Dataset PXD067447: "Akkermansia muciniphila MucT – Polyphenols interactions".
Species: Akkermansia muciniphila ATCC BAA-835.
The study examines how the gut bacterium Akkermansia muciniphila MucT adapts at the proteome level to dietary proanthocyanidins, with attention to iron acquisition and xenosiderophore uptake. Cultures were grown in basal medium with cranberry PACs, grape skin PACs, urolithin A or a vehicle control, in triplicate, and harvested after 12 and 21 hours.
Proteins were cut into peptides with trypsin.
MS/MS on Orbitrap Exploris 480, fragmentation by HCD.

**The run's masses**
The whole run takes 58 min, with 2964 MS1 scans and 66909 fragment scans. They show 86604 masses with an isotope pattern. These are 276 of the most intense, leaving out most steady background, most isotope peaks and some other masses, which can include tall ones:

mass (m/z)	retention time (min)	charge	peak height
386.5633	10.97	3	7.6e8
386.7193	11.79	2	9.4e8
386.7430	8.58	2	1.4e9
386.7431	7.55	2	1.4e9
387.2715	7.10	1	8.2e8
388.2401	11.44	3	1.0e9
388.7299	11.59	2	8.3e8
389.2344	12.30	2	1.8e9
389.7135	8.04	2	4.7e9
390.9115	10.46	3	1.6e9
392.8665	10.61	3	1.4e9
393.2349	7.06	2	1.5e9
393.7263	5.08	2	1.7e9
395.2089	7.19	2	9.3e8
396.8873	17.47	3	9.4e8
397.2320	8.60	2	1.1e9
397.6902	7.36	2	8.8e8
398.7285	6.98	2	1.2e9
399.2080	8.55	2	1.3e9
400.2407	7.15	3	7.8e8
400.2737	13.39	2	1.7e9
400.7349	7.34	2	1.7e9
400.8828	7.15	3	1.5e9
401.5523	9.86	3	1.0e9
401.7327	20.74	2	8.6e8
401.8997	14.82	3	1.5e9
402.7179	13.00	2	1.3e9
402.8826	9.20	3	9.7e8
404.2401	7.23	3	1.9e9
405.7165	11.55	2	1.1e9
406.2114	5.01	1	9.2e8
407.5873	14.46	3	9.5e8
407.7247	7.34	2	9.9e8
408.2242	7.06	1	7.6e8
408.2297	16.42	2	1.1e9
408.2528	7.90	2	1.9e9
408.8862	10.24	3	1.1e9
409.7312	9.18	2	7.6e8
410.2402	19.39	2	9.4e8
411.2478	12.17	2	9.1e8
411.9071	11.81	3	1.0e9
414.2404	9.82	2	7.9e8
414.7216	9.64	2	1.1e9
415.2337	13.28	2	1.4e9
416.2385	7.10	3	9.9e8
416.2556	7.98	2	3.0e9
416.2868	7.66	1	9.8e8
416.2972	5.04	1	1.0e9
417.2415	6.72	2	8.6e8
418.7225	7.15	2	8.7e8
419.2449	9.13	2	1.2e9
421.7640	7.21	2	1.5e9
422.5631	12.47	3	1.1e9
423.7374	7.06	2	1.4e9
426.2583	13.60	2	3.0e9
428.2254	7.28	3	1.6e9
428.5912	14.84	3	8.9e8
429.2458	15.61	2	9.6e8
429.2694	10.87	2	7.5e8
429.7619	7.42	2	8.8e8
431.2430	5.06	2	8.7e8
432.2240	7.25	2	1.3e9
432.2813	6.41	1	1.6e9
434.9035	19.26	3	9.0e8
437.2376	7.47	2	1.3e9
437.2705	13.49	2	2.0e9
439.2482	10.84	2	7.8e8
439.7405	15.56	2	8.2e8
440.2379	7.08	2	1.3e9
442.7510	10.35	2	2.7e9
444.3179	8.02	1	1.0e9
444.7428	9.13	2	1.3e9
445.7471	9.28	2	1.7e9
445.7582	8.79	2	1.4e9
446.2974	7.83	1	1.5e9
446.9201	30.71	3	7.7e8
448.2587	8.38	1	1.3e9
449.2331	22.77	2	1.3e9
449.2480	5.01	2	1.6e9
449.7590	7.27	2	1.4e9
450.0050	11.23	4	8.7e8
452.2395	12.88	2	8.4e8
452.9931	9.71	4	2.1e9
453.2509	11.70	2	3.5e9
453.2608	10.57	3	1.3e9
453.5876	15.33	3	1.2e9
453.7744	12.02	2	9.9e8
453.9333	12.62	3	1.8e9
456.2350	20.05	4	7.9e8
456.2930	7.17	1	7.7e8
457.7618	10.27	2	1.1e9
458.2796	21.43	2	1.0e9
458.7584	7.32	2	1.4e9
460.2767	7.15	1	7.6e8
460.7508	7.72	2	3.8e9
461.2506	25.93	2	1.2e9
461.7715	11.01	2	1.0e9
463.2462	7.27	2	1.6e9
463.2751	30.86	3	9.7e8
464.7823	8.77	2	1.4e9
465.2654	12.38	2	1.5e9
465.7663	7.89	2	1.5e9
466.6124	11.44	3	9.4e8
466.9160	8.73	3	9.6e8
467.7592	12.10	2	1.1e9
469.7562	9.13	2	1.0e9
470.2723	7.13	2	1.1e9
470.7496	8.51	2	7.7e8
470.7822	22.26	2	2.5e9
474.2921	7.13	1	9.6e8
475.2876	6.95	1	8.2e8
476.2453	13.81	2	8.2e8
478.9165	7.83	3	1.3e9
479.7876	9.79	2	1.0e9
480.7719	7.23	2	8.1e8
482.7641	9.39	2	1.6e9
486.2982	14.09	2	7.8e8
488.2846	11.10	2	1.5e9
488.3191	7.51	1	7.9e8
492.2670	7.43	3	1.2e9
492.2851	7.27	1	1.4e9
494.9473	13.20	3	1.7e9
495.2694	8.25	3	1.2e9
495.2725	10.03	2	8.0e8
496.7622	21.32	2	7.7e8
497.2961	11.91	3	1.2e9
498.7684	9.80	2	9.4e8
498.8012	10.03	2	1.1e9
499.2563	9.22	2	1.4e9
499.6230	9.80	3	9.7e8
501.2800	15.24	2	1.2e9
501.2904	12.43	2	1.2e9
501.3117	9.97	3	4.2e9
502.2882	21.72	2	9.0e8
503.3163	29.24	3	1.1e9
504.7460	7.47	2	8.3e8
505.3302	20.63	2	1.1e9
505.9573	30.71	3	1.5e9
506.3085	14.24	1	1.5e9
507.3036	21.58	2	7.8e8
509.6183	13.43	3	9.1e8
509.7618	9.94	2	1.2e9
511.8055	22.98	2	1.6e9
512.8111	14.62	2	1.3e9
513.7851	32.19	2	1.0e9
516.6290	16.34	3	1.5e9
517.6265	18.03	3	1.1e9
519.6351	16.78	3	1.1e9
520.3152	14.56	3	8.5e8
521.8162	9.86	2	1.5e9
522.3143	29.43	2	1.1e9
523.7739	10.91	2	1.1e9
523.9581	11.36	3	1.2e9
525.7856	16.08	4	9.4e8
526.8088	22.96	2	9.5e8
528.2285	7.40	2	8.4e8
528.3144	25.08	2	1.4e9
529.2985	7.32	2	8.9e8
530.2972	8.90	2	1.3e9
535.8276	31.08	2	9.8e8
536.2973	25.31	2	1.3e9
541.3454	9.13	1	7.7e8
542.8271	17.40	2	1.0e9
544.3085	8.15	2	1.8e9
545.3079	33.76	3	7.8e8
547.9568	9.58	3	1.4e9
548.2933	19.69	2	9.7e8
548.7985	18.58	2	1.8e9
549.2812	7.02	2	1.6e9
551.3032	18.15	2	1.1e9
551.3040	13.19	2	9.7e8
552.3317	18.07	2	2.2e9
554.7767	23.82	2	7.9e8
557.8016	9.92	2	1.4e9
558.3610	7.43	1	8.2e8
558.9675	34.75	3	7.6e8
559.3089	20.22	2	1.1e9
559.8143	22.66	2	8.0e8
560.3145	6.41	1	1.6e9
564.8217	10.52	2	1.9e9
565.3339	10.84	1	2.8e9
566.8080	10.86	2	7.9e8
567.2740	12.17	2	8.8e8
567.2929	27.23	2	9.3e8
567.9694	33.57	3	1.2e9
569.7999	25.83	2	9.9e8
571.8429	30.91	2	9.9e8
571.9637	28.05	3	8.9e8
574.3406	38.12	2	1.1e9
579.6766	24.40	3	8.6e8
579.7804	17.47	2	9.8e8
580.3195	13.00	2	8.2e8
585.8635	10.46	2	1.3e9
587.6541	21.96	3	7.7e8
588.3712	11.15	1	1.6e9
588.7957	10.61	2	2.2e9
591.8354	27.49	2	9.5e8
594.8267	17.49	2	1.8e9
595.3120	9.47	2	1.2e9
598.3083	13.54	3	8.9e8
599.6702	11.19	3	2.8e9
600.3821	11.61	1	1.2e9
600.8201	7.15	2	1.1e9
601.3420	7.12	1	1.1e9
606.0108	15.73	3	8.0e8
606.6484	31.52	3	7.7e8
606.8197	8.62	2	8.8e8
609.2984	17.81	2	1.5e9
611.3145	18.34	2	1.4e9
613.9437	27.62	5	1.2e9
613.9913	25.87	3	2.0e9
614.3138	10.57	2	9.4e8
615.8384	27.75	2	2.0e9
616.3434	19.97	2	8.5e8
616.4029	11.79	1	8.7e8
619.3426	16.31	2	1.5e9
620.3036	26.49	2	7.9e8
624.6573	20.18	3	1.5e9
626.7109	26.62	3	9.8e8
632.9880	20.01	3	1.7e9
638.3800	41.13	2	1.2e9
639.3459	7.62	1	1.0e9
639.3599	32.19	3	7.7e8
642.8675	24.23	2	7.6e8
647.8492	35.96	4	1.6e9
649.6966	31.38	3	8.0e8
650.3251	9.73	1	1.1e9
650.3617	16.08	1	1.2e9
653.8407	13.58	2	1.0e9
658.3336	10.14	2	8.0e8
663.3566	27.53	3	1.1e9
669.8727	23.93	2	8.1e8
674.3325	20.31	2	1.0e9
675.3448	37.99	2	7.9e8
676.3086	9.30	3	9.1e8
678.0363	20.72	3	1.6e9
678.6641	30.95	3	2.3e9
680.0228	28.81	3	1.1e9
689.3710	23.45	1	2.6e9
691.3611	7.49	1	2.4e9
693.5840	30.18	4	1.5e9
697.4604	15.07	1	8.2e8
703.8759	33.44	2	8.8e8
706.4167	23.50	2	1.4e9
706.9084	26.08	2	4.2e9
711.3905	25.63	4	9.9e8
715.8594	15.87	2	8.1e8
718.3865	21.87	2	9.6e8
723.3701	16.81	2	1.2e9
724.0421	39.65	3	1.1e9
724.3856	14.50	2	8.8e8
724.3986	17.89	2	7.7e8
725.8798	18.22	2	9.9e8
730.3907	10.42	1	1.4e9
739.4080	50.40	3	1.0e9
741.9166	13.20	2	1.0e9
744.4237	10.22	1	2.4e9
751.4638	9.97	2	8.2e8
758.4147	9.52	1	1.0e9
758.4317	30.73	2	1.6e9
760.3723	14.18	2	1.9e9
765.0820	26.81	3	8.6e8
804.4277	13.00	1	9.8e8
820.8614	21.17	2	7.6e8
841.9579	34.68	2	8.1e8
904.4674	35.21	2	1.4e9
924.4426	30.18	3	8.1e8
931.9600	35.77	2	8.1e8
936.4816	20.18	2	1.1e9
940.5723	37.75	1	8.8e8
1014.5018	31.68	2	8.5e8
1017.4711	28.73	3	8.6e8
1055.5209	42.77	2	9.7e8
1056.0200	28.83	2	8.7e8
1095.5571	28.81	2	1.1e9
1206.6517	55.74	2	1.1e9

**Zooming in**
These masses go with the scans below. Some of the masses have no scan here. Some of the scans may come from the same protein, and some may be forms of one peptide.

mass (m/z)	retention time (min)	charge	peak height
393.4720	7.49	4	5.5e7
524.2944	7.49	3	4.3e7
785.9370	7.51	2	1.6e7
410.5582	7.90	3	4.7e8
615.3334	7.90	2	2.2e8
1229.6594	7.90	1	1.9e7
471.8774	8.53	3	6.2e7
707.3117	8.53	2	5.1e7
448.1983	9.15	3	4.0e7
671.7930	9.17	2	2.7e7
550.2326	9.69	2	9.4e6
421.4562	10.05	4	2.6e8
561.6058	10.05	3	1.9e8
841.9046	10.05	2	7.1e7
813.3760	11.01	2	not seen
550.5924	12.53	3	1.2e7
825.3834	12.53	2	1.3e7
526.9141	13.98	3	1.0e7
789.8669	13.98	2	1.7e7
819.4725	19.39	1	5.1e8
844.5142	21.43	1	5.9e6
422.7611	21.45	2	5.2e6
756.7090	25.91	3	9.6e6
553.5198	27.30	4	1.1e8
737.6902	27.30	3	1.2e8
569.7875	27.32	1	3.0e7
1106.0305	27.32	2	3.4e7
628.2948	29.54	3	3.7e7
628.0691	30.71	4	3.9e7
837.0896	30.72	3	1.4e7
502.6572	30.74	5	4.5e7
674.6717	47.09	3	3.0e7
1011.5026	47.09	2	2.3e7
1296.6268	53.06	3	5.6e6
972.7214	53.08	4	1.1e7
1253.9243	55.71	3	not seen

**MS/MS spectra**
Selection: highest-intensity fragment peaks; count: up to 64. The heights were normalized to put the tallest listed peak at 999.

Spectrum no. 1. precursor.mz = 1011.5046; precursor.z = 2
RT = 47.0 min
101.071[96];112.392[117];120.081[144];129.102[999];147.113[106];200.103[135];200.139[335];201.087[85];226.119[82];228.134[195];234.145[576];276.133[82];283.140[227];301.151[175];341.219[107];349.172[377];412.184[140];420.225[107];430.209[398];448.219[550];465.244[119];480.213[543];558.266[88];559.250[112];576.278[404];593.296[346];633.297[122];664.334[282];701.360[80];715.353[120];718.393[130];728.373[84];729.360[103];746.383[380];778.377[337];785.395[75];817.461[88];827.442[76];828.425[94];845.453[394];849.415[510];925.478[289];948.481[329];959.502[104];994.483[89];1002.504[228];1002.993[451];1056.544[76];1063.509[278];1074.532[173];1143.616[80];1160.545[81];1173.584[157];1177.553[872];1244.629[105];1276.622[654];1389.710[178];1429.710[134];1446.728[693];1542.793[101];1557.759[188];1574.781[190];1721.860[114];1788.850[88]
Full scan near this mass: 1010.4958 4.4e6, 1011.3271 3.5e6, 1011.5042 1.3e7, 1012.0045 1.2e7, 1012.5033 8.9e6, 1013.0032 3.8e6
Candidates: {"GDKFQGLVNDVANALMDSK": "99%"}
Source protein: Elongation factor Ts (tsf, B2UPX5)
Peak identities:
129.102: y1-H2O
1177.553: y11
1446.728: y14
1276.622: y12
234.145: y2
448.219: b4
480.213: y4
849.415: y8
1002.993: precursor-NH3^2
576.278: b5
430.209: b4-H2O
845.453: b8
746.383: b7
349.172: y3
593.296: y5
778.377: y7
948.481: y9
925.478: y17^2
664.334: y6
1063.509: y10
1002.504: precursor-H2O^2
283.140: b3-H2O
1574.781: y15
1557.759: y15-NH3
1389.710: y13
301.151: b3
1074.532: b10
1173.584: b11
120.081: immonium F
1429.710: b14
718.393: a7
633.297: b6
715.353: b14^2
1721.860: y16
559.250: b5-NH3
420.225: a4
147.113: y1
1244.629: b12
959.502: b9
729.360: b7-NH3
1542.793: b15
101.071: immonium Q
828.425: b8-NH3
817.461: a8
558.266: b5-H2O
1788.850: b17
728.373: b7-H2O
276.133: internal-FQ
827.442: b8-H2O

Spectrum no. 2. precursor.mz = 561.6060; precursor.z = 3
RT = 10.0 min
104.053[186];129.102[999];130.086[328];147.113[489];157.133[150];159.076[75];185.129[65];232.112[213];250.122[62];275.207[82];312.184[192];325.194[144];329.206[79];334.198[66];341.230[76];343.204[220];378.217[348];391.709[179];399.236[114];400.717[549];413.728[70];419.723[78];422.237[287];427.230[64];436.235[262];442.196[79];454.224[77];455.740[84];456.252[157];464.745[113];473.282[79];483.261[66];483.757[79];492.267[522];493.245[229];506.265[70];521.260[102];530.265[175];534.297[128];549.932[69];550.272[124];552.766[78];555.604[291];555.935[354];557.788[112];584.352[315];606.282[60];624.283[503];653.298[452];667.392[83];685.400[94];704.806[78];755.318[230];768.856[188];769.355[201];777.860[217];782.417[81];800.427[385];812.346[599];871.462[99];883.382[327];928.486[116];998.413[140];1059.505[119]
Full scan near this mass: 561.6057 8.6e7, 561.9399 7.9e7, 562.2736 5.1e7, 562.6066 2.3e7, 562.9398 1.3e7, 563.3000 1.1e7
Candidates: {"ALRDKTDAGMMDCKK": "99%"}
Source protein: Elongation factor Ts (tsf, B2UPX5)
Peak identities:
129.102: y1-H2O
812.346: y7
400.717: b7^2
624.283: y5
147.113: y1
653.298: b12^2
800.427: b7
555.935: precursor-NH3^3
378.217: y3
130.086: y1-NH3
883.382: y8
584.352: b5
555.604: precursor-H2O^3
436.235: b8^2
755.318: y6
493.245: y4
343.204: b6^2
232.112: internal-CK
769.355: b14^2 isotope
768.856: b14^2
104.053: immonium M
391.709: b7-H2O^2
530.265: b10^2
456.252: b4
157.133: a2
998.413: y9
928.486: b9
464.745: b9^2
521.260: b10-H2O^2
871.462: b8
685.400: b6
455.740: b9-H2O^2
667.392: b6-H2O
275.207: y2
782.417: b7-H2O
442.196: y8^2
704.806: b13^2
341.230: b3
334.198: b6-H2O^2
185.129: b2
427.230: b8-H2O^2

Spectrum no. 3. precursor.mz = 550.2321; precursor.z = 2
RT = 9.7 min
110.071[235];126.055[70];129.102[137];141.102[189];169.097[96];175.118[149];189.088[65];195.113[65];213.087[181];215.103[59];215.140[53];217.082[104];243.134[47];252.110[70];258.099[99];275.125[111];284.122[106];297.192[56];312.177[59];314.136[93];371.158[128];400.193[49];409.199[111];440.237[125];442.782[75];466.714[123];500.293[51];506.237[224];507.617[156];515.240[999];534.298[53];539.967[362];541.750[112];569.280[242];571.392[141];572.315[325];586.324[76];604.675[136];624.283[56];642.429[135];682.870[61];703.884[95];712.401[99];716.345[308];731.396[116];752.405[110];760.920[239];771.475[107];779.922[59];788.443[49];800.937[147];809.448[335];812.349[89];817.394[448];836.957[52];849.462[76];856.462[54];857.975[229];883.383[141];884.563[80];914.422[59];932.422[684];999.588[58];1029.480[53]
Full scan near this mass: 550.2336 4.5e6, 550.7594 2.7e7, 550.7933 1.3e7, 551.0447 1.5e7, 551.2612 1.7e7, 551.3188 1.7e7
Against scan 2, this peptide measures about 583.35 Da lighter. Shared peaks include scan 2's y5, y7 and y8. Moved by the same mass: that scan's b7 to 217.082 (b2 here).
Candidates: {"TDAGMMDCKK": "90%"}
Source protein: Elongation factor Ts (tsf, B2UPX5)
Peak identities:
883.383: y8
129.102: y1-H2O
217.082: b2
812.349: y7
189.088: a2
624.283: y5
Likely also present: APDTFEQHR, 2+, precursor 550.76. Ions: b2 169.097, y1 175.118, b3 284.122, y2 312.177, y3 440.237, y4 569.280, y5 716.345, y6 817.394, y7 932.422, y8 1029.480

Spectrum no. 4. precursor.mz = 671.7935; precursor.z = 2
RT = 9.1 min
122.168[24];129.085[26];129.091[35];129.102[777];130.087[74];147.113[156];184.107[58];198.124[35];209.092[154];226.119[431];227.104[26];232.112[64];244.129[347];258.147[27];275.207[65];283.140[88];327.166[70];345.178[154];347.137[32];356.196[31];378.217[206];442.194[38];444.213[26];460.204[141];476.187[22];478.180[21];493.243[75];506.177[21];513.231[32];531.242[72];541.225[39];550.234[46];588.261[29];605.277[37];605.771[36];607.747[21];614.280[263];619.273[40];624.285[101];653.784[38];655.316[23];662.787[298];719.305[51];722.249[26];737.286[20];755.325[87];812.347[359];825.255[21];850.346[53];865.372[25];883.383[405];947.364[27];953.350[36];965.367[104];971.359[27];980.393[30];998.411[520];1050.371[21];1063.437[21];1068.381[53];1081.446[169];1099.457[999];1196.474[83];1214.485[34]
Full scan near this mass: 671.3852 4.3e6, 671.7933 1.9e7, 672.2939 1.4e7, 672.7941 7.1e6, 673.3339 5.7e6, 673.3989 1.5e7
Relative to scan 3, this peptide measures about 243.12 Da heavier. Shared peaks include scan 3's y5, y7 and y8. Shifted by that mass: that scan's b2 to 460.204 (b4 here).
Candidates: {"DKTDAGMMDCKK": "99%"}
Source protein: Elongation factor Ts (tsf, B2UPX5)
Peak identities:
1099.457: y10
129.102: y1-H2O
998.411: y9
226.119: b2-H2O
883.383: y8
812.347: y7
244.129: b2
662.787: precursor-H2O^2
614.280: y11^2
378.217: y3
1081.446: y10-H2O
147.113: y1
345.178: b3
460.204: b4
965.367: b9
624.285: y5
755.325: y6
1196.474: b11
493.243: y4
130.087: y1-NH3
531.242: b5
327.166: b3-H2O
275.207: y2
232.112: internal-CK
1068.381: b10
850.346: b8
719.305: b7
550.234: y10^2
541.225: y10-H2O^2
442.194: y8^2
605.277: y11-H2O^2
605.771: y11-NH3^2
513.231: b5-H2O
347.137: internal-DCK
980.393: y9-H2O
588.261: b6
947.364: b9-H2O
227.104: b2-NH3
865.372: y8-H2O
1050.371: b10-H2O
478.180: internal-MDCK

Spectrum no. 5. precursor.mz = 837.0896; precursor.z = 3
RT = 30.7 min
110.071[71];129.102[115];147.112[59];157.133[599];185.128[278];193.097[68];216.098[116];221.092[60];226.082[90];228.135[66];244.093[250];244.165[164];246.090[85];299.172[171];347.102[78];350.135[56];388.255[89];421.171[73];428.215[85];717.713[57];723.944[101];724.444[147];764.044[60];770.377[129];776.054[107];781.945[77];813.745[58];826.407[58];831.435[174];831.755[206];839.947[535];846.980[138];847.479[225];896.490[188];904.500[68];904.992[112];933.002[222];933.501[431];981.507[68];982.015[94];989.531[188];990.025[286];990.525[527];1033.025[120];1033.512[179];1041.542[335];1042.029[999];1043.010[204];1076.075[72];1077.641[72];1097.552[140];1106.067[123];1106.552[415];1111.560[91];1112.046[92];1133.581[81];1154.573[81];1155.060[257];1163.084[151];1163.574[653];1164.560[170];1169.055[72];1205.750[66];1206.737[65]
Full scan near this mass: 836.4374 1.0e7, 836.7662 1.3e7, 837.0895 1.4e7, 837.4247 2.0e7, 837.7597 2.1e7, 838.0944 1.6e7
Candidates: {"ALNECNGDMDAAVKYLREKGIAK": "99%"}
Source protein: Elongation factor Ts (tsf, B2UPX5)
Peak identities:
157.133: a2
990.525: y18^2 isotope
933.501: y17^2 isotope
990.025: y18^2
185.128: b2
847.479: y15^2 isotope
933.002: y17^2
299.172: b3
1163.084: y21^2
724.444: y13^2 isotope
846.980: y15^2
1033.025: y19-NH3^2
129.102: y1-H2O
723.944: y13^2
982.015: y18-NH3^2 isotope
388.255: y4
428.215: b4
347.102: internal-NEC
1077.641: y9
904.500: y16^2
981.507: y18-NH3^2
1205.750: y10
147.112: y1

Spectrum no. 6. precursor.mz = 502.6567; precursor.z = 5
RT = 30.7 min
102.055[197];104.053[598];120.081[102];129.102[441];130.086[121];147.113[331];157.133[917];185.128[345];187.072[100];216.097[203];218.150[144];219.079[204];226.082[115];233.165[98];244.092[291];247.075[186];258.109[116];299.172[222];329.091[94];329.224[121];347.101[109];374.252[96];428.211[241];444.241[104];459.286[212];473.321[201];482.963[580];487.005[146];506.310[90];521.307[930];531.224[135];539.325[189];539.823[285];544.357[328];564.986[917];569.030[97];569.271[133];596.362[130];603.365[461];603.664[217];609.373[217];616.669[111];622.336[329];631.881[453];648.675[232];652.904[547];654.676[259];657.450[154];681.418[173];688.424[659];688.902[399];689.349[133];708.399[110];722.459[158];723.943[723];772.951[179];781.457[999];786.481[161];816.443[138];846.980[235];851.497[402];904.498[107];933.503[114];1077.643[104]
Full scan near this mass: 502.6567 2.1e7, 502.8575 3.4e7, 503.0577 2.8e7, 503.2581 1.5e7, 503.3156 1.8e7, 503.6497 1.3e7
Same neutral mass as scan 5, in a different charge state and at about the same time. Recurring here: that scan's b2, b3, b4, y1, y9, y13^2, y15^2 and y16^2.
Candidates: {"ALNECNGDMDAAVKYLREKGIAK": "99%"}
Source protein: Elongation factor Ts (tsf, B2UPX5)
Peak identities:
781.457: y14^2
521.307: y14^3
157.133: a2
564.986: y15^3
723.943: y13^2
688.424: y12^2
104.053: immonium M
482.963: y13^3
652.904: y11^2
129.102: y1-H2O
185.128: b2
147.113: y1
622.336: y17^3
244.092: internal-NE
428.211: b4
846.980: y15^2
299.172: b3
459.286: y12^3
219.079: internal-DM-CO
216.097: internal-NE-CO
102.055: immonium E
539.325: y9^2
247.075: internal-DM
218.150: y2
531.224: b5
130.086: y1-NH3
258.109: internal-DAA
226.082: internal-NE-H2O
347.101: internal-NEC
904.498: y16^2
1077.643: y9
187.072: internal-DA
329.091: internal-NEC-H2O

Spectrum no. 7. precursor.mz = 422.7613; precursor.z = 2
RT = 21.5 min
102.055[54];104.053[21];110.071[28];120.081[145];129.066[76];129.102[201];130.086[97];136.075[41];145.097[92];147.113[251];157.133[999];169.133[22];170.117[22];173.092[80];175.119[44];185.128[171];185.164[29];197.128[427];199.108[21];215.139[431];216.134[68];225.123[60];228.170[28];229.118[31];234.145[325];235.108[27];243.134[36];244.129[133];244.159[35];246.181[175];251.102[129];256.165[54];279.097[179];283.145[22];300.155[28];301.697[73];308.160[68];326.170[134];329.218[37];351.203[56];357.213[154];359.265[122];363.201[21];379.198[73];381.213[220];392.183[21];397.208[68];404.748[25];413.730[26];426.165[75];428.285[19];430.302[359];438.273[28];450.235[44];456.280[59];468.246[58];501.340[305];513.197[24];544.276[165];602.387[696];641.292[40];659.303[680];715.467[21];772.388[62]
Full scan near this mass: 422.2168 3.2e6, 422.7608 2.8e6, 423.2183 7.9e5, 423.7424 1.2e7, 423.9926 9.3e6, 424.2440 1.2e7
Candidates: {"EITAALVK": "99%"}
Source protein: Elongation factor Ts (tsf, B2UPX5)
Peak identities:
602.387: y6
215.139: a2
430.302: y4
501.340: y5
147.113: y1
129.102: y1-H2O
246.181: y2
357.213: internal-ITAA
326.170: b3-H2O
244.129: internal-TAA
359.265: y3
130.086: y1-NH3
301.697: y6^2
397.208: b4-H2O
225.123: b2-H2O
468.246: b5-H2O
102.055: a1
256.165: internal-AAL
243.134: b2
228.170: y2-H2O
715.467: y7

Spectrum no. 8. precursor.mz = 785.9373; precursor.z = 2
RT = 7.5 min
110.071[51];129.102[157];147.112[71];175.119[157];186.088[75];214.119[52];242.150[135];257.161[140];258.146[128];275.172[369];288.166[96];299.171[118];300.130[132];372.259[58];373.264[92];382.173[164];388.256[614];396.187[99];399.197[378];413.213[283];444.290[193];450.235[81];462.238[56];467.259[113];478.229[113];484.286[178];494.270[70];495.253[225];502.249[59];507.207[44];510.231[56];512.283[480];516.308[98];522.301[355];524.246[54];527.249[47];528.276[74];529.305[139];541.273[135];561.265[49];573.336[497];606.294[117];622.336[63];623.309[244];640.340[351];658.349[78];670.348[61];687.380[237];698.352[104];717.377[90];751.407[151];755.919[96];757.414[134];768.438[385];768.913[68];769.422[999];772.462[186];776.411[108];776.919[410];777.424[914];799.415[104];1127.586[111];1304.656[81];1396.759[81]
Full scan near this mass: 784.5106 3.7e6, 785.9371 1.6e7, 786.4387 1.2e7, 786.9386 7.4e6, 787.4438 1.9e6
Candidates: {"AAAKADRDAKEGVIR": "90%"}
Source protein: Elongation factor Ts (tsf, B2UPX5)
Peak identities:
777.424: precursor-NH3^2
573.336: y5
776.919: precursor-H2O^2
522.301: y9^2
444.290: y4
772.462: y7
175.119: y1
1127.586: b11
799.415: b8
1396.759: b14
528.276: b6
214.119: b3

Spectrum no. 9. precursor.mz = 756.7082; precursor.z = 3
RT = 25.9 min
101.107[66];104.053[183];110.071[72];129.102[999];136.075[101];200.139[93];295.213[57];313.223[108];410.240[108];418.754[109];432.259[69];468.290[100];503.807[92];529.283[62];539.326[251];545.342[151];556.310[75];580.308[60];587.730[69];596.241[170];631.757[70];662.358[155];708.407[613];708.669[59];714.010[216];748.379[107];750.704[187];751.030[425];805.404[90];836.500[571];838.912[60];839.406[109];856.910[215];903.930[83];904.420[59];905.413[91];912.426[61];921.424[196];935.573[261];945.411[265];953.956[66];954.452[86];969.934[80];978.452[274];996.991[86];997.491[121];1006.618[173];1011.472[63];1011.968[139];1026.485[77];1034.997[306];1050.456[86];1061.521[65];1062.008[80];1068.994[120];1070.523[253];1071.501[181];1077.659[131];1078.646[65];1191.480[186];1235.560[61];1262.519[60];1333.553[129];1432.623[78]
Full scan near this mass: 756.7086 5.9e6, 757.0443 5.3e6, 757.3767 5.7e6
Candidates: {"KALNECNGDMDAAVKYLREK": "99%"}
Source protein: Elongation factor Ts (tsf, B2UPX5)
Peak identities:
129.102: y1-H2O
708.407: y5
836.500: y6
751.030: precursor-NH3^3
1034.997: y18^2
978.452: y17^2
945.411: b9
935.573: y7
1070.523: y19^2
539.326: y9^2
714.010: y19^3
856.910: y15^2
921.424: y16^2
750.704: precursor-H2O^3
1191.480: b11
104.053: immonium M
1006.618: y8
596.241: b11^2
662.358: y11^2
545.342: y4
1333.553: b13
997.491: b18^2 isotope
418.754: y6^2
410.240: b4-NH3
313.223: b3
748.379: y13^2
136.075: immonium Y
468.290: y7^2
200.139: b2
503.807: y8^2
805.404: y14^2
996.991: b18^2
1062.008: y19-NH3^2
969.934: y17-NH3^2
1432.623: b14
1026.485: y18-NH3^2
556.310: b5
631.757: b12^2
587.730: b11-NH3^2
432.259: y3
101.107: a1
1061.521: b19^2
912.426: y16-H2O^2
1262.519: b12
295.213: b3-H2O

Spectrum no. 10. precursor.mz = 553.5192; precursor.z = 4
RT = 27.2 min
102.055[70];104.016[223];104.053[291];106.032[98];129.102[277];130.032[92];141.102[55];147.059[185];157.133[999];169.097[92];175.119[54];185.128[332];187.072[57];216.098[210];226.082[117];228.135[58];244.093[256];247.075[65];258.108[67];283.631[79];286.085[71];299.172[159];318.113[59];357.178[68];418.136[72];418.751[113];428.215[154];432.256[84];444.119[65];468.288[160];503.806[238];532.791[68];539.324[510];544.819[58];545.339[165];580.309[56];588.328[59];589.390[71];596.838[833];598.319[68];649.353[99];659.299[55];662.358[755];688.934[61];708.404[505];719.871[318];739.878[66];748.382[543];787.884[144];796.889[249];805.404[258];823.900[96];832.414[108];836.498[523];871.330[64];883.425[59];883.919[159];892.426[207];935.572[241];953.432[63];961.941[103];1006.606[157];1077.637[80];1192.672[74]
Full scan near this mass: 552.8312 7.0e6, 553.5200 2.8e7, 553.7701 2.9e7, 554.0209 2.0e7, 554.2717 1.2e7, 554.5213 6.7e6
Compared with scan 9, this peptide measures about 57.06 Da lighter. The peaks in common include that scan's y7, y7^2, y8, y8^2, y9^2, y11^2, y13^2 and y14^2.
Candidates: {"ALNEC(pam)NGDMDAAVKYLREK": "90%"}
Source protein: Elongation factor Ts (tsf, B2UPX5)
Peak identities:
157.133: a2
596.838: y10^2
662.358: y11^2
748.382: y13^2
836.498: y6
539.324: y9^2
708.404: y5
185.128: b2
719.871: y12^2
104.053: immonium M
129.102: y1-H2O
805.404: y14^2
244.093: internal-NE
796.889: y14-NH3^2
935.572: y7
503.806: y8^2
216.098: internal-NE-CO
892.426: y15^2
545.339: y4
468.288: y7^2
299.172: b3
883.919: y15-NH3^2
1006.606: y8
428.215: b4
226.082: internal-NE-H2O
418.751: y6^2
432.256: y3
1077.637: y9
1192.672: y10
418.136: internal-NEC(pam)
102.055: immonium E
357.178: internal-LNE
258.108: internal-DAA
247.075: internal-DM
871.330: b8-NH3
318.113: internal-MDA
588.328: y10-NH3^2
883.425: y15-H2O^2
228.135: internal-LN
187.072: internal-DA

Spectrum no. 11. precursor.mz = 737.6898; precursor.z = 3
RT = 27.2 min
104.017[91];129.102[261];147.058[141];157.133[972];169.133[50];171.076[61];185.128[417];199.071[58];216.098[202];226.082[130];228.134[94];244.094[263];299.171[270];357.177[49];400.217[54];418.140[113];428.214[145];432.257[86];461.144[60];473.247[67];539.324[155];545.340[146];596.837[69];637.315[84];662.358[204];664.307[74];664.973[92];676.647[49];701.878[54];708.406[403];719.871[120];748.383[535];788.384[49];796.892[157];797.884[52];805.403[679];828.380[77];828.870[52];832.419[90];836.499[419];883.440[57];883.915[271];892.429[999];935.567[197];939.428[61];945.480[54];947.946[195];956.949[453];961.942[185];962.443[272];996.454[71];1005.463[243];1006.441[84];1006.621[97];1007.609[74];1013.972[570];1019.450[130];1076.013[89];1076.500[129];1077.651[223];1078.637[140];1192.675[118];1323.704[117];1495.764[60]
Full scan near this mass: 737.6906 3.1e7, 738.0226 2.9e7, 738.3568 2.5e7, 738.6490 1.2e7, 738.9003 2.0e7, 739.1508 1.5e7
The same neutral mass as scan 10, at another charge and at about the same time. Recurring here: scan 10's y9^2, y10, y10^2, y11^2, y12^2, y13^2, y14^2 and y15^2.
Candidates: {"ALNEC(pam)NGDMDAAVKYLREK": "90%"}
Source protein: Elongation factor Ts (tsf, B2UPX5)
Peak identities:
892.429: y15^2
157.133: a2
805.403: y14^2
1013.972: y17^2
748.383: y13^2
956.949: y16^2
836.499: y6
185.128: b2
708.406: y5
883.915: y15-NH3^2
299.171: b3
244.094: internal-NE
129.102: y1-H2O
1005.463: y17-NH3^2
662.358: y11^2
216.098: internal-NE-CO
935.567: y7
947.946: y16-H2O^2
796.892: y14-NH3^2
539.324: y9^2
545.340: y4
428.214: b4
226.082: internal-NE-H2O
719.871: y12^2
1192.675: y10
1323.704: y11
418.140: internal-NEC(pam)
228.134: internal-LN
432.257: y3
596.837: y10^2
1495.764: y13
461.144: internal-C(pam)NGD
400.217: a4
357.177: internal-LNE

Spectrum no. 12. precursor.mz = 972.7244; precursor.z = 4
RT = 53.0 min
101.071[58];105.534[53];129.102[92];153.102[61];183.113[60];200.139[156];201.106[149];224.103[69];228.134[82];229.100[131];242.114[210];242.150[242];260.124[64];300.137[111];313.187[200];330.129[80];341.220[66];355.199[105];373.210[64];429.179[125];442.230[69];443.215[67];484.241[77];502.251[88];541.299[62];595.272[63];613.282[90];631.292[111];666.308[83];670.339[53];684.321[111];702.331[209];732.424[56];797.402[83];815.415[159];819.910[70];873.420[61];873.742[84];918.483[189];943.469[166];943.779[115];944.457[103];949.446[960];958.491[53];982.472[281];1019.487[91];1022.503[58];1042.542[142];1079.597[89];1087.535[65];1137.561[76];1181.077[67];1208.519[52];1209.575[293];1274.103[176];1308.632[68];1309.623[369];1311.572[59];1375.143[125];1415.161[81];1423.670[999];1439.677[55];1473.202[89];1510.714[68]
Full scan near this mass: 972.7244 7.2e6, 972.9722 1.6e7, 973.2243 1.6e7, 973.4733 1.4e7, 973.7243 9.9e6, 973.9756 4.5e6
Candidates: {"ASTLEEALQVPMAEGSTEEYIKAMCSSIGENMALRK": "99%"}
Source protein: Elongation factor Ts (tsf, B2UPX5)
Peak identities:
1423.670: y26^2
949.446: y26^3
1309.623: y24^2
1209.575: y22^2
982.472: y27^3
242.150: internal-LQ
242.114: b3-H2O
702.331: b7
313.187: internal-ALQ
918.483: y8
1274.103: y23^2
943.469: b9
815.415: b8
200.139: y3-NH3^2
201.106: internal-PM-CO
1042.542: b10
229.100: internal-PM
1375.143: y25^2
429.179: internal-PMAE
684.321: b7-H2O
631.292: b6
300.137: internal-PMA
355.199: b4-H2O
129.102: y1-H2O
613.282: b6-H2O
1473.202: y27^2
502.251: b5
797.402: b8-H2O
228.134: internal-QV
1415.161: y26-NH3^2
330.129: internal-EEA
484.241: b5-H2O
1137.561: y20^2
819.910: y15^2
442.230: internal-EALQ
1510.714: y14
1308.632: y12
443.215: internal-LEEA
1181.077: y21^2
341.220: internal-LQV
260.124: b3
373.210: b4
873.420: y24^3
101.071: immonium Q
1022.503: y18^2
732.424: y6
1439.677: y13

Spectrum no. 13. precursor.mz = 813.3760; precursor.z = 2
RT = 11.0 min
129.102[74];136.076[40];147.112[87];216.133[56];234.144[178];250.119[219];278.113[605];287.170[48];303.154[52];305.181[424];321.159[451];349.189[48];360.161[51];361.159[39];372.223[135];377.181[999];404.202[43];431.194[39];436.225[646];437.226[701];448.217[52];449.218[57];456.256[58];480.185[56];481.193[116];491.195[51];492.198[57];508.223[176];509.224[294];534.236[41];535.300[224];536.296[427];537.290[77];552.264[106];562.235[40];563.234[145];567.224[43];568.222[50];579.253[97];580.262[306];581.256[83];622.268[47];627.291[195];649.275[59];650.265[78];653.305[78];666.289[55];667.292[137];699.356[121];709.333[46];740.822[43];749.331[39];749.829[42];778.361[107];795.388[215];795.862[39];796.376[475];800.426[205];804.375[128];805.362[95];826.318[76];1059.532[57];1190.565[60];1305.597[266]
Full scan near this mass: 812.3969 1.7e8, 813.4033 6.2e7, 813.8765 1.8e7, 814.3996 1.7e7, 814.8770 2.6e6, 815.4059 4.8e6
Candidates: {"ALRDKTDAGMMDC(pam)K": "40%"}
Source protein: Elongation factor Ts (tsf, B2UPX5), if the peptide is right
Peak identities:
321.159: y2
1305.597: b12
800.426: b7
804.375: precursor-H2O^2
147.112: y1
653.305: b12^2
826.318: y7
129.102: y1-H2O
1190.565: b11
456.256: b4
1059.532: b10
567.224: y4

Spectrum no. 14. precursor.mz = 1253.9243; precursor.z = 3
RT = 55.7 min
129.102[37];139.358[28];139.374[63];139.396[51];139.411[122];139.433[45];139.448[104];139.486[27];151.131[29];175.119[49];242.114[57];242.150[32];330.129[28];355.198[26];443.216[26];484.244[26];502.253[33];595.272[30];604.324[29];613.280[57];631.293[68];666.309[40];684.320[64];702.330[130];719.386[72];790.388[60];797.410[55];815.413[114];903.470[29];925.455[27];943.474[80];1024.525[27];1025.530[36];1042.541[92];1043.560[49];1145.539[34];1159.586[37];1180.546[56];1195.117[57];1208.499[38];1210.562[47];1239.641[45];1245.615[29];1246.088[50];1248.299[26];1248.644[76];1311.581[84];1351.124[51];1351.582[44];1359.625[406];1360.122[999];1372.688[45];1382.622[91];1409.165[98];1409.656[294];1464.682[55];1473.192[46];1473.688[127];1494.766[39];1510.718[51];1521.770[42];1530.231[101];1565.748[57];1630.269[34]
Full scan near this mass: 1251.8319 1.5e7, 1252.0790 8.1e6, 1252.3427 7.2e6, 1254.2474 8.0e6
Relative to scan 12, this peptide measures about 128.12 Da lighter. Recurring here: that scan's b5, b6, b7, b8, b9 and b10. Moved by the same mass, divided by the ion's charge: that scan's y13 to 1311.581 (y12 here), y14 to 1382.622 (y13 here), y22^2 to 1145.539 (y21^2 here), y26^2 to 1359.625 (y25^2 here).
Candidates: {"ASTLEEALQVPMAEGSTEEYIKAMCSSIGENMALR": "90%"}
Source protein: Elongation factor Ts (tsf, B2UPX5)
Peak identities:
1360.122: y25^2 isotope
1359.625: y25^2
702.330: b7
1473.688: y27^2 isotope
815.413: b8
1042.541: b10
1382.622: y13
1311.581: y12
943.474: b9
631.293: b6
684.320: b7-H2O
790.388: y7
613.280: b6-H2O
242.114: b3-H2O
1180.546: y11
797.410: b8-H2O
1510.718: y14
175.119: y1
1473.192: y27^2
1145.539: y21^2
502.253: b5
242.150: internal-LQ
903.470: y8
604.324: y5
330.129: internal-EEA
925.455: b9-H2O
1024.525: b10-H2O
443.216: internal-LEEA
355.198: b4-H2O
484.244: b5-H2O

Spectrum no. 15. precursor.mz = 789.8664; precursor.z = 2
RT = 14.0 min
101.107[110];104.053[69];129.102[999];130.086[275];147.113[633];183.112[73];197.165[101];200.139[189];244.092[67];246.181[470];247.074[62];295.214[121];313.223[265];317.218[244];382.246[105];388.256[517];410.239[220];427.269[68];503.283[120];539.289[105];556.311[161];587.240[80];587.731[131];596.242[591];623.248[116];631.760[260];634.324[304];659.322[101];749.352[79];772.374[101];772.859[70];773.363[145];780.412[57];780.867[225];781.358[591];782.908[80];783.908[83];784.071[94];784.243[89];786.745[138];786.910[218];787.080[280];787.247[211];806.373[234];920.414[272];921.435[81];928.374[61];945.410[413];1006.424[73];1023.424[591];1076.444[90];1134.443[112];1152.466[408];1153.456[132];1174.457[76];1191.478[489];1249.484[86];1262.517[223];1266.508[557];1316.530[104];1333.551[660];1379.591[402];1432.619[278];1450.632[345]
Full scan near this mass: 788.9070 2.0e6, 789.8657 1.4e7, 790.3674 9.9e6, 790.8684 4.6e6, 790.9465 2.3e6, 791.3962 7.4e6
Relative to scan 9, this peptide measures about 689.38 Da lighter. Recurring here: scan 9's b5, b9, b11, b11^2, b12, b12^2, b13 and b14. Moved by the same mass: scan 9's y6 to 147.113 (y1 here), y7 to 246.181 (y2 here).
Candidates: {"KALNECNGDMDAAVK": "99%"}
Source protein: Elongation factor Ts (tsf, B2UPX5)
Peak identities:
129.102: y1-H2O
1333.551: b13
147.113: y1
596.242: b11^2
1023.424: y10
781.358: precursor-NH3^2
1266.508: y12
388.256: y4
1191.478: b11
246.181: y2
945.410: b9
1152.466: y11
1379.591: y13
1450.632: y14
634.324: y6
1432.619: b14
130.086: y1-NH3
920.414: y9
313.223: b3
631.760: b12^2
317.218: y3
806.373: y8
780.867: precursor-H2O^2
1262.517: b12
410.239: b4-NH3
200.139: b2
556.311: b5
773.363: b7
587.731: b11-NH3^2
295.214: b3-H2O
503.283: y5
623.248: b12-NH3^2
101.107: a1
1316.530: b13-NH3
659.322: b6
1076.444: b10
1249.484: y12-NH3
587.240: b11-H2O^2
749.352: y7
1174.457: b11-NH3
183.112: b2-NH3
104.053: immonium M
427.269: b4
244.092: internal-NE
247.074: internal-DM

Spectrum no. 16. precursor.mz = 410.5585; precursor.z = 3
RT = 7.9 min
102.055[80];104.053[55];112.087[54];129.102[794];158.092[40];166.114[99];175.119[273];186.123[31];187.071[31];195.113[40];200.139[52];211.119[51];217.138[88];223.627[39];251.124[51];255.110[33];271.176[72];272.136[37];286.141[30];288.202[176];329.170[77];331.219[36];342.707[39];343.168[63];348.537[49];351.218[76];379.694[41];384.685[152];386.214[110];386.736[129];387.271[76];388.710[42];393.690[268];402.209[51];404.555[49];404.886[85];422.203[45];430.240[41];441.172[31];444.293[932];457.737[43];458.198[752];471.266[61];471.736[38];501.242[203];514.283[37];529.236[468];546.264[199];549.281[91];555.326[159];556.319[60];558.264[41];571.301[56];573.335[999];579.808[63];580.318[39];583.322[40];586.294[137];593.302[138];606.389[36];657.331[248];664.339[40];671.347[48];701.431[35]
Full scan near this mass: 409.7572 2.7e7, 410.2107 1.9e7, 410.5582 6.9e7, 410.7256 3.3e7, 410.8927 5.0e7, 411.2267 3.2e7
Against scan 8, the neutral mass is about 341.21 Da lighter. Shared peaks include that scan's y1, y4 and y5. Shifted by that mass: scan 8's b6 to 187.071 (b2 here), b8 to 458.198 (b4 here).
Candidates: {"ADRDAKEGVIR": "99%"}
Source protein: Elongation factor Ts (tsf, B2UPX5)
Peak identities:
573.335: y5
444.293: y4
458.198: b4
529.236: b5
175.119: y1
393.690: b7^2
657.331: b6
501.242: a5
288.202: y2
555.326: y5-H2O
384.685: b7-H2O^2
386.736: y7^2
404.886: precursor-NH3^3
102.055: immonium E
329.170: b6^2
351.218: y6^2
387.271: y3
271.176: y2-NH3
471.266: internal-RDAK
571.301: y10-NH3^2
112.087: immonium R-NH3
200.139: internal-AK
404.555: precursor-H2O^3
348.537: y9^3
422.203: b8^2
158.092: y1-NH3
342.707: y6-NH3^2
471.736: b9^2
272.136: internal-DR
701.431: y6
441.172: b4-NH3
187.071: b2
286.141: internal-EGV

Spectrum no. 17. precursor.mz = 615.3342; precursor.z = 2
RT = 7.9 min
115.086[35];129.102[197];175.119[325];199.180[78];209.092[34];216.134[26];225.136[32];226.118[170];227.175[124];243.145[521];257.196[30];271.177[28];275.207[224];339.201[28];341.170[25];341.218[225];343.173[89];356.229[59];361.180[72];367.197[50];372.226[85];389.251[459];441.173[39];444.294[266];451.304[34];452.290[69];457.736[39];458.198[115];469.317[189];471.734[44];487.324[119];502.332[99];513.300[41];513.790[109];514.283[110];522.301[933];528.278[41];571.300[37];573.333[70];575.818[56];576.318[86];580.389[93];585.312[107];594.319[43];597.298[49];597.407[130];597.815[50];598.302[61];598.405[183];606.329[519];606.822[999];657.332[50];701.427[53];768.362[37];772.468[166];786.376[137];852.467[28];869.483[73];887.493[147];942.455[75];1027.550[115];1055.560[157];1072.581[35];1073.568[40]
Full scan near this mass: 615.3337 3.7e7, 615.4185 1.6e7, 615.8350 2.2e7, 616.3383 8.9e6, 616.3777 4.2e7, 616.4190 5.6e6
Same neutral mass as scan 16, in a different charge state and at about the same time. The peaks in common include that scan's b4, b6, b9^2, y1, y4, y5 and y6.
Candidates: {"ADRDAKEGVIR": "99%"}
Source protein: Elongation factor Ts (tsf, B2UPX5)
Peak identities:
606.822: precursor-NH3^2
522.301: y9^2
606.329: precursor-H2O^2
175.119: y1
444.294: y4
772.468: y7
1055.560: b10
887.493: y8
786.376: b7
458.198: b4
1027.550: a10
513.790: y9-NH3^2
343.173: b3
942.455: b9
869.483: y8-H2O
573.333: y5
701.427: y6
657.332: b6
471.734: b9^2
528.278: b10^2
513.300: y9-H2O^2
441.173: b4-NH3
768.362: b7-H2O
571.300: y10-NH3^2
271.177: y2-NH3

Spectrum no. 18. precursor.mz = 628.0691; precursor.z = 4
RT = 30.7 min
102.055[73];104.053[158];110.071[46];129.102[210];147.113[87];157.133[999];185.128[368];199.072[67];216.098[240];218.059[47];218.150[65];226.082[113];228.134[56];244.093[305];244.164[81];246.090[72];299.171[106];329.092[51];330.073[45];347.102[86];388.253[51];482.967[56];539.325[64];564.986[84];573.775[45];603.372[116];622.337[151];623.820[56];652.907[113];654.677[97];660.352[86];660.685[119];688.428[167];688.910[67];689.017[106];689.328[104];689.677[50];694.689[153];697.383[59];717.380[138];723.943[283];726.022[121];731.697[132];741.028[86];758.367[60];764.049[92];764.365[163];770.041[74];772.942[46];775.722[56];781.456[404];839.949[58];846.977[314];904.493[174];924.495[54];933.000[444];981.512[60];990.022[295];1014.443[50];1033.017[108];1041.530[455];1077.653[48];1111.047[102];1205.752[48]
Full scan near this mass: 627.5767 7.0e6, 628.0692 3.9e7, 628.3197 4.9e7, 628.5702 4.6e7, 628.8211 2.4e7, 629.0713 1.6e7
The same neutral mass as scan 6, in a different charge state and at about the same time. Shared peaks include scan 6's y12^2, y13^2, y13^3, y14^2, y15^2, y15^3, y16^2 and y17^3.
Candidates: {"ALNECNGDMDAAVKYLREKGIAK": "99%"}
Source protein: Elongation factor Ts (tsf, B2UPX5)
Peak identities:
157.133: a2
1041.530: y19^2
933.000: y17^2
781.456: y14^2
185.128: b2
846.977: y15^2
244.093: internal-NE
990.022: y18^2
723.943: y13^2
216.098: internal-NE-CO
129.102: y1-H2O
904.493: y16^2
688.428: y12^2
104.053: immonium M
694.689: y19^3
622.337: y17^3
660.685: y18^3 isotope
603.372: y10^2
226.082: internal-NE-H2O
652.907: y11^2
1033.017: y19-NH3^2
299.171: b3
147.113: y1
347.102: internal-NEC
660.352: y18^3
564.986: y15^3
102.055: immonium E
218.150: y2
539.325: y9^2
981.512: y18-NH3^2
775.722: y21^3
482.967: y13^3
228.134: internal-LN
623.820: precursor-NH3^4
924.495: y17-NH3^2
388.253: y4
329.092: internal-NEC-H2O
1077.653: y9
218.059: internal-CN
772.942: y14-NH3^2

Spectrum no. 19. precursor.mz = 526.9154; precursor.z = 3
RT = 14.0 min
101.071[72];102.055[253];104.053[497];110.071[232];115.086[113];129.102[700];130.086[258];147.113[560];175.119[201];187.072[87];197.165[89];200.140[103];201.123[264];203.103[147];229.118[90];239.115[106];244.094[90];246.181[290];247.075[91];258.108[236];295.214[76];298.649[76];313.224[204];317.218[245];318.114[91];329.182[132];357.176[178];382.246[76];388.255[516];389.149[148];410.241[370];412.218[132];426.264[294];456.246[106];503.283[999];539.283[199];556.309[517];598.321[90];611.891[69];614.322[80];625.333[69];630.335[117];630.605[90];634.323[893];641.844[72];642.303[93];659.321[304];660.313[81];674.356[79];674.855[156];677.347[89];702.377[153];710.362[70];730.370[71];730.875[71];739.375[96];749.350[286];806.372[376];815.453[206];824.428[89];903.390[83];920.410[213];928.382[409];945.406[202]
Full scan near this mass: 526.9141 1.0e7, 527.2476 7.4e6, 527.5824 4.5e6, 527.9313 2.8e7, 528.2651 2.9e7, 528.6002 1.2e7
The same neutral mass as scan 15, at another charge and at about the same time. Recurring here: scan 15's y2, y3, y4, y5, y6, y7, y8 and y9.
Candidates: {"KALNECNGDMDAAVK": "99%"}
Source protein: Elongation factor Ts (tsf, B2UPX5)
Peak identities:
503.283: y5
634.323: y6
129.102: y1-H2O
147.113: y1
556.309: b5
388.255: y4
104.053: immonium M
928.382: b9-NH3
806.372: y8
410.241: b4-NH3
659.321: b6
246.181: y2
749.350: y7
130.086: y1-NH3
102.055: immonium E
317.218: y3
258.108: internal-DAA
920.410: y9
313.224: b3
945.406: b9
539.283: b5-NH3
357.176: internal-LNE
389.149: internal-MDAA
200.140: b2
247.075: internal-DM
318.114: internal-MDA
244.094: internal-NE
187.072: internal-DA
903.390: y9-NH3
295.214: b3-H2O

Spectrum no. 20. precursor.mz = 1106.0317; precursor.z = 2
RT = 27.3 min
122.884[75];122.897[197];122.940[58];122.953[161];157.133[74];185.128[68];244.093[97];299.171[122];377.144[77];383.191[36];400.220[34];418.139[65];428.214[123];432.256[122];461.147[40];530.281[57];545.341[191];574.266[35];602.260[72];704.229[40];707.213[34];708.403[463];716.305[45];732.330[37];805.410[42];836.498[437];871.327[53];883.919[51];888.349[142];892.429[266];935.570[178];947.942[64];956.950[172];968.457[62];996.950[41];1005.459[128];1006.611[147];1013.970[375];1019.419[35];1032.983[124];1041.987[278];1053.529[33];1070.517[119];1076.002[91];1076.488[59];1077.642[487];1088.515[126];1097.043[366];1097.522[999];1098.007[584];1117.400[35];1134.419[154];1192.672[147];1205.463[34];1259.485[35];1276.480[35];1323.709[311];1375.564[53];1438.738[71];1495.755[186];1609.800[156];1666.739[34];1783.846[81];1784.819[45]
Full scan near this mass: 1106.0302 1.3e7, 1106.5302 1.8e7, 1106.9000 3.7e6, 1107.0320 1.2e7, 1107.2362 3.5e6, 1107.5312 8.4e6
Same neutral mass as scan 10, in a different charge state and at about the same time. Recurring here: that scan's y5, y6, y7, y8, y9, y10, y14^2 and y15^2.
Candidates: {"ALNEC(pam)NGDMDAAVKYLREK": "90%"}
Source protein: Elongation factor Ts (tsf, B2UPX5)
Peak identities:
1097.522: precursor-NH3^2
1077.642: y9
708.403: y5
836.498: y6
1013.970: y17^2
1323.709: y11
892.429: y15^2
545.341: y4
1495.755: y13
935.570: y7
956.950: y16^2
1609.800: y14
1134.419: b10
1192.672: y10
1006.611: y8
888.349: b8
1005.459: y17-NH3^2
1032.983: b18^2
428.214: b4
299.171: b3
432.256: y3
1070.517: y18^2
244.093: internal-NE
1783.846: y15
157.133: a2
602.260: b5
1438.738: y12
185.128: b2
418.139: internal-NEC(pam)
947.942: y16-H2O^2
968.457: b17^2
871.327: b8-NH3
1375.564: b13
883.919: y15-NH3^2
716.305: b6
805.410: y14^2
461.147: internal-C(pam)NGD
1117.400: b10-NH3
574.266: a5
400.220: a4
1205.463: b11

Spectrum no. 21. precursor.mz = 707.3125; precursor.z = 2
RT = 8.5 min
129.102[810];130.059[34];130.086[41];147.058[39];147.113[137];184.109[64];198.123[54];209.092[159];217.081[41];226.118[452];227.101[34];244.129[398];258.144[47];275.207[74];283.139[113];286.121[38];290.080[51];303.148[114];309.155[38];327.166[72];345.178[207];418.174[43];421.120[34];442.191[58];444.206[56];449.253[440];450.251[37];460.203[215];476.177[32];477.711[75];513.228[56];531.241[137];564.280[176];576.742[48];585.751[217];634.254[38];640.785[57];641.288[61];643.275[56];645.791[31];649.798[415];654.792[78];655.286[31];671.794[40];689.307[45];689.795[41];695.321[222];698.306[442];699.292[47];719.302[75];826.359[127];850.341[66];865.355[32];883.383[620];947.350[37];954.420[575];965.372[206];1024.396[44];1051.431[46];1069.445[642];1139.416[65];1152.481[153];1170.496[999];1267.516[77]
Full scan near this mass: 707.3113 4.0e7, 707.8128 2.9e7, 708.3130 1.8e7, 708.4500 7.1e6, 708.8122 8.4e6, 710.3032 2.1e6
Against scan 4, the neutral mass is about 71.04 Da heavier. Shared peaks include scan 4's b3, b4, b5, b7, b8, b9, y1 and y2. Shifted by that mass: scan 4's b10 to 1139.416, b11 to 1267.516, y3 to 449.253, y4 to 564.280, y5 to 695.321.
Candidates: {"DKTDAGMMDC(pam)KK": "90%"}
Source protein: Elongation factor Ts (tsf, B2UPX5)
Peak identities:
1170.496: y10
129.102: y1-H2O
1069.445: y9
883.383: y7
954.420: y8
226.118: b2-H2O
698.306: precursor-H2O^2
449.253: y3
649.798: y11^2
244.129: b2
695.321: y5
585.751: y10^2
460.203: b4
345.178: b3
965.372: b9
564.280: y4
1152.481: y10-H2O
147.113: y1
531.241: b5
826.359: y6
303.148: internal-C(pam)K
1267.516: b11
477.711: y8^2
719.302: b7
275.207: y2
327.166: b3-H2O
850.341: b8
1139.416: b10
641.288: y11-NH3^2
442.191: y7^2
513.228: b5-H2O
290.080: internal-DC(pam)
576.742: y10-H2O^2
1051.431: y9-H2O
418.174: internal-DC(pam)K
217.081: internal-TD
130.086: y1-NH3
286.121: b6-NH3^2
634.254: b11^2
947.350: b9-H2O
227.101: b2-NH3
421.120: internal-MDC(pam)

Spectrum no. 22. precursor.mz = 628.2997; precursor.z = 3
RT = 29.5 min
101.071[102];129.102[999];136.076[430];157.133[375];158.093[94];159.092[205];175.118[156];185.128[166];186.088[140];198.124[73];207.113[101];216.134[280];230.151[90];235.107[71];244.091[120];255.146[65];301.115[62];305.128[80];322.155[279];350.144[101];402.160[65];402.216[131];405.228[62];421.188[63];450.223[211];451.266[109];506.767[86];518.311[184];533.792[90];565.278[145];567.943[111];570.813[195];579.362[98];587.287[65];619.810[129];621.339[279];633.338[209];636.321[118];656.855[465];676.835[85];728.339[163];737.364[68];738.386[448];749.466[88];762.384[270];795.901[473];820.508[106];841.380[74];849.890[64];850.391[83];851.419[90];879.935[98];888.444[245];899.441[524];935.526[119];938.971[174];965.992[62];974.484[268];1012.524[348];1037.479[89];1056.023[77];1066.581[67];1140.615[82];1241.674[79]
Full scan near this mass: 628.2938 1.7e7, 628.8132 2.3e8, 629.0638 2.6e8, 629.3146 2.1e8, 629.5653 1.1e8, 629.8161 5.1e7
Compared with scan 5, the neutral mass is about 626.37 Da lighter. Recurring here: scan 5's b2. Shifted by that mass, divided by the ion's charge: that scan's y9 to 451.266 (y3 here), y15^2 to 533.792 (y9^2 here), y17^2 to 619.810 (y11^2 here), y18^2 to 676.835 (y12^2 here), y21^2 to 849.890 (y15^2 here).
Candidates: {"ALNECNGDMDAAVKYLR": "99%"}
Source protein: Elongation factor Ts (tsf, B2UPX5)
Peak identities:
136.076: immonium Y
157.133: a2
185.128: b2
728.339: y13^2
175.118: y1
619.810: y11^2
935.526: y8
451.266: y3
820.508: y7
579.362: y4
158.093: y1-NH3
533.792: y9^2
749.466: y6
676.835: y12^2
850.391: y15^2 isotope
841.380: y15-NH3^2
1066.581: y9
849.890: y15^2
Likely also present: SKWYATGQDYATKLHEDLVMR, 4+, precursor 628.81. Ions: b2 216.134, b3 402.216, y3 405.228, y4 518.311, b4 565.278, y5 633.338, b6 737.364, y6 762.384, y7 899.441, y8 1012.524, y9 1140.615, y10 1241.674

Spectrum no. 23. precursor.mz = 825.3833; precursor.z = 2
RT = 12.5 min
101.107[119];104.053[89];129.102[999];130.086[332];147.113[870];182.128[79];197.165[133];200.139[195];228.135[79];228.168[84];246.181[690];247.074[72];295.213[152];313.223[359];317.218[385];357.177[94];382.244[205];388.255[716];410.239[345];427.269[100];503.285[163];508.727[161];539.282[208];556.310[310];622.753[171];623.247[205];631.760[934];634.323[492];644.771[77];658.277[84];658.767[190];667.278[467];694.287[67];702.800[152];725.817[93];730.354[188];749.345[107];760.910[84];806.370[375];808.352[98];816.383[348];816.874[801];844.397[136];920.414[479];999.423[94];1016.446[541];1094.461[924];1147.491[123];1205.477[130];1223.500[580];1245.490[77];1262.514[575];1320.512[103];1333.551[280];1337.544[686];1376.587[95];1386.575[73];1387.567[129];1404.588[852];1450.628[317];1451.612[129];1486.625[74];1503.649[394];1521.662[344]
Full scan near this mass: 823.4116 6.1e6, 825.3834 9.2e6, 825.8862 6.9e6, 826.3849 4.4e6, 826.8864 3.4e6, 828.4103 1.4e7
Compared with scan 19, this peptide measures about 71.03 Da heavier. The peaks in common include scan 19's y2, y3, y4, y5, y6, y7, y8 and y9. Shifted by that mass: that scan's b6 to 730.354, b9 to 1016.446.
Candidates: {"KALNEC(pam)NGDMDAAVK": "90%"}
Source protein: Elongation factor Ts (tsf, B2UPX5)
Peak identities:
129.102: y1-H2O
631.760: b11^2
1094.461: y10
147.113: y1
1404.588: b13
816.874: precursor-NH3^2
388.255: y4
246.181: y2
1337.544: y12
1223.500: y11
1262.514: b11
1016.446: b9
634.323: y6
920.414: y9
667.278: b12^2
1503.649: b14
317.218: y3
806.370: y8
313.223: b3
816.383: precursor-H2O^2
410.239: b4-NH3
1521.662: y14
130.086: y1-NH3
1450.628: y13
556.310: b5
1333.551: b12
539.282: b5-NH3
623.247: b11-NH3^2
200.139: b2
658.767: b12-NH3^2
730.354: b6
622.753: b11-H2O^2
503.285: y5
508.727: b9^2
702.800: b13^2
295.213: b3-H2O
844.397: b7
1387.567: b13-NH3
1147.491: b10
101.107: a1
749.345: y7
1320.512: y12-NH3
427.269: b4
1376.587: a13
999.423: b9-NH3
357.177: internal-LNE
725.817: y13^2
104.053: immonium M
658.277: b12-H2O^2
228.135: internal-LN
182.128: b2-H2O
1245.490: b11-NH3
1486.625: b14-NH3
1386.575: b13-H2O
247.074: internal-DM
694.287: b13-NH3^2

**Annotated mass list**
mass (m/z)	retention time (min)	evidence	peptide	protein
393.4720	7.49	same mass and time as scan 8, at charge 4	AAAKADRDAKEGVIR	tsf
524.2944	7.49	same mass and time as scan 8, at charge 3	AAAKADRDAKEGVIR	tsf
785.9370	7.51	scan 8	AAAKADRDAKEGVIR	tsf
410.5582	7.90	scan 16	ADRDAKEGVIR	tsf
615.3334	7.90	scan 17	ADRDAKEGVIR	tsf
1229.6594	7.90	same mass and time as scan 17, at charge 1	ADRDAKEGVIR	tsf
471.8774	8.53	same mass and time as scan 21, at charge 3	DKTDAGMMDC(pam)KK	tsf
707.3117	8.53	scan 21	DKTDAGMMDC(pam)KK	tsf
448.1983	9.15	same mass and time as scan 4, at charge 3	DKTDAGMMDCKK	tsf
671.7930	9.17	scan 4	DKTDAGMMDCKK	tsf
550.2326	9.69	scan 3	TDAGMMDCKK	tsf
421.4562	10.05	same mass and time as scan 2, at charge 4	ALRDKTDAGMMDCKK	tsf
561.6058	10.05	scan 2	ALRDKTDAGMMDCKK	tsf
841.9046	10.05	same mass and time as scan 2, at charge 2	ALRDKTDAGMMDCKK	tsf
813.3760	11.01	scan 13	ALRDKTDAGMMDC(pam)K (only a guess)	tsf, if the peptide is right
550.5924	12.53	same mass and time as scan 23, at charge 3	KALNEC(pam)NGDMDAAVK	tsf
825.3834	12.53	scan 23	KALNEC(pam)NGDMDAAVK	tsf
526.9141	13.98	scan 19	KALNECNGDMDAAVK	tsf
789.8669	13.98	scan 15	KALNECNGDMDAAVK	tsf
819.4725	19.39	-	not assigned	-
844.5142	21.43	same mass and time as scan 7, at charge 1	EITAALVK	tsf
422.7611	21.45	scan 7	EITAALVK	tsf
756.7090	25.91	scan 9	KALNECNGDMDAAVKYLREK	tsf
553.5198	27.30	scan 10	ALNEC(pam)NGDMDAAVKYLREK	tsf
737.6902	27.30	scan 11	ALNEC(pam)NGDMDAAVKYLREK	tsf
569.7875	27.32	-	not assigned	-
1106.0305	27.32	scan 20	ALNEC(pam)NGDMDAAVKYLREK	tsf
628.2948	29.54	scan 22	ALNECNGDMDAAVKYLR	tsf
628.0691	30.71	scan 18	ALNECNGDMDAAVKYLREKGIAK	tsf
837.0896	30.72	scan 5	ALNECNGDMDAAVKYLREKGIAK	tsf
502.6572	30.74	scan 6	ALNECNGDMDAAVKYLREKGIAK	tsf
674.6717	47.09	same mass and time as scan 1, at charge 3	GDKFQGLVNDVANALMDSK	tsf
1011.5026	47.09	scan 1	GDKFQGLVNDVANALMDSK	tsf
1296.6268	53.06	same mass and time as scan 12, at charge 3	ASTLEEALQVPMAEGSTEEYIKAMCSSIGENMALRK	tsf
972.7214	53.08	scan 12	ASTLEEALQVPMAEGSTEEYIKAMCSSIGENMALRK	tsf
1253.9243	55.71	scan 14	ASTLEEALQVPMAEGSTEEYIKAMCSSIGENMALR	tsf

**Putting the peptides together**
- Scans 1, 2, 3, 4, 5, 6, 7, 8, 9, 10, 11, 12, 14, 15, 16, 17, 18, 19, 20, 21, 22 and 23: 14 peptides of Elongation factor Ts (tsf, B2UPX5). These scans cover residues 3-63 and 88-142 of its 292 residues. Scan 13 may belong here too.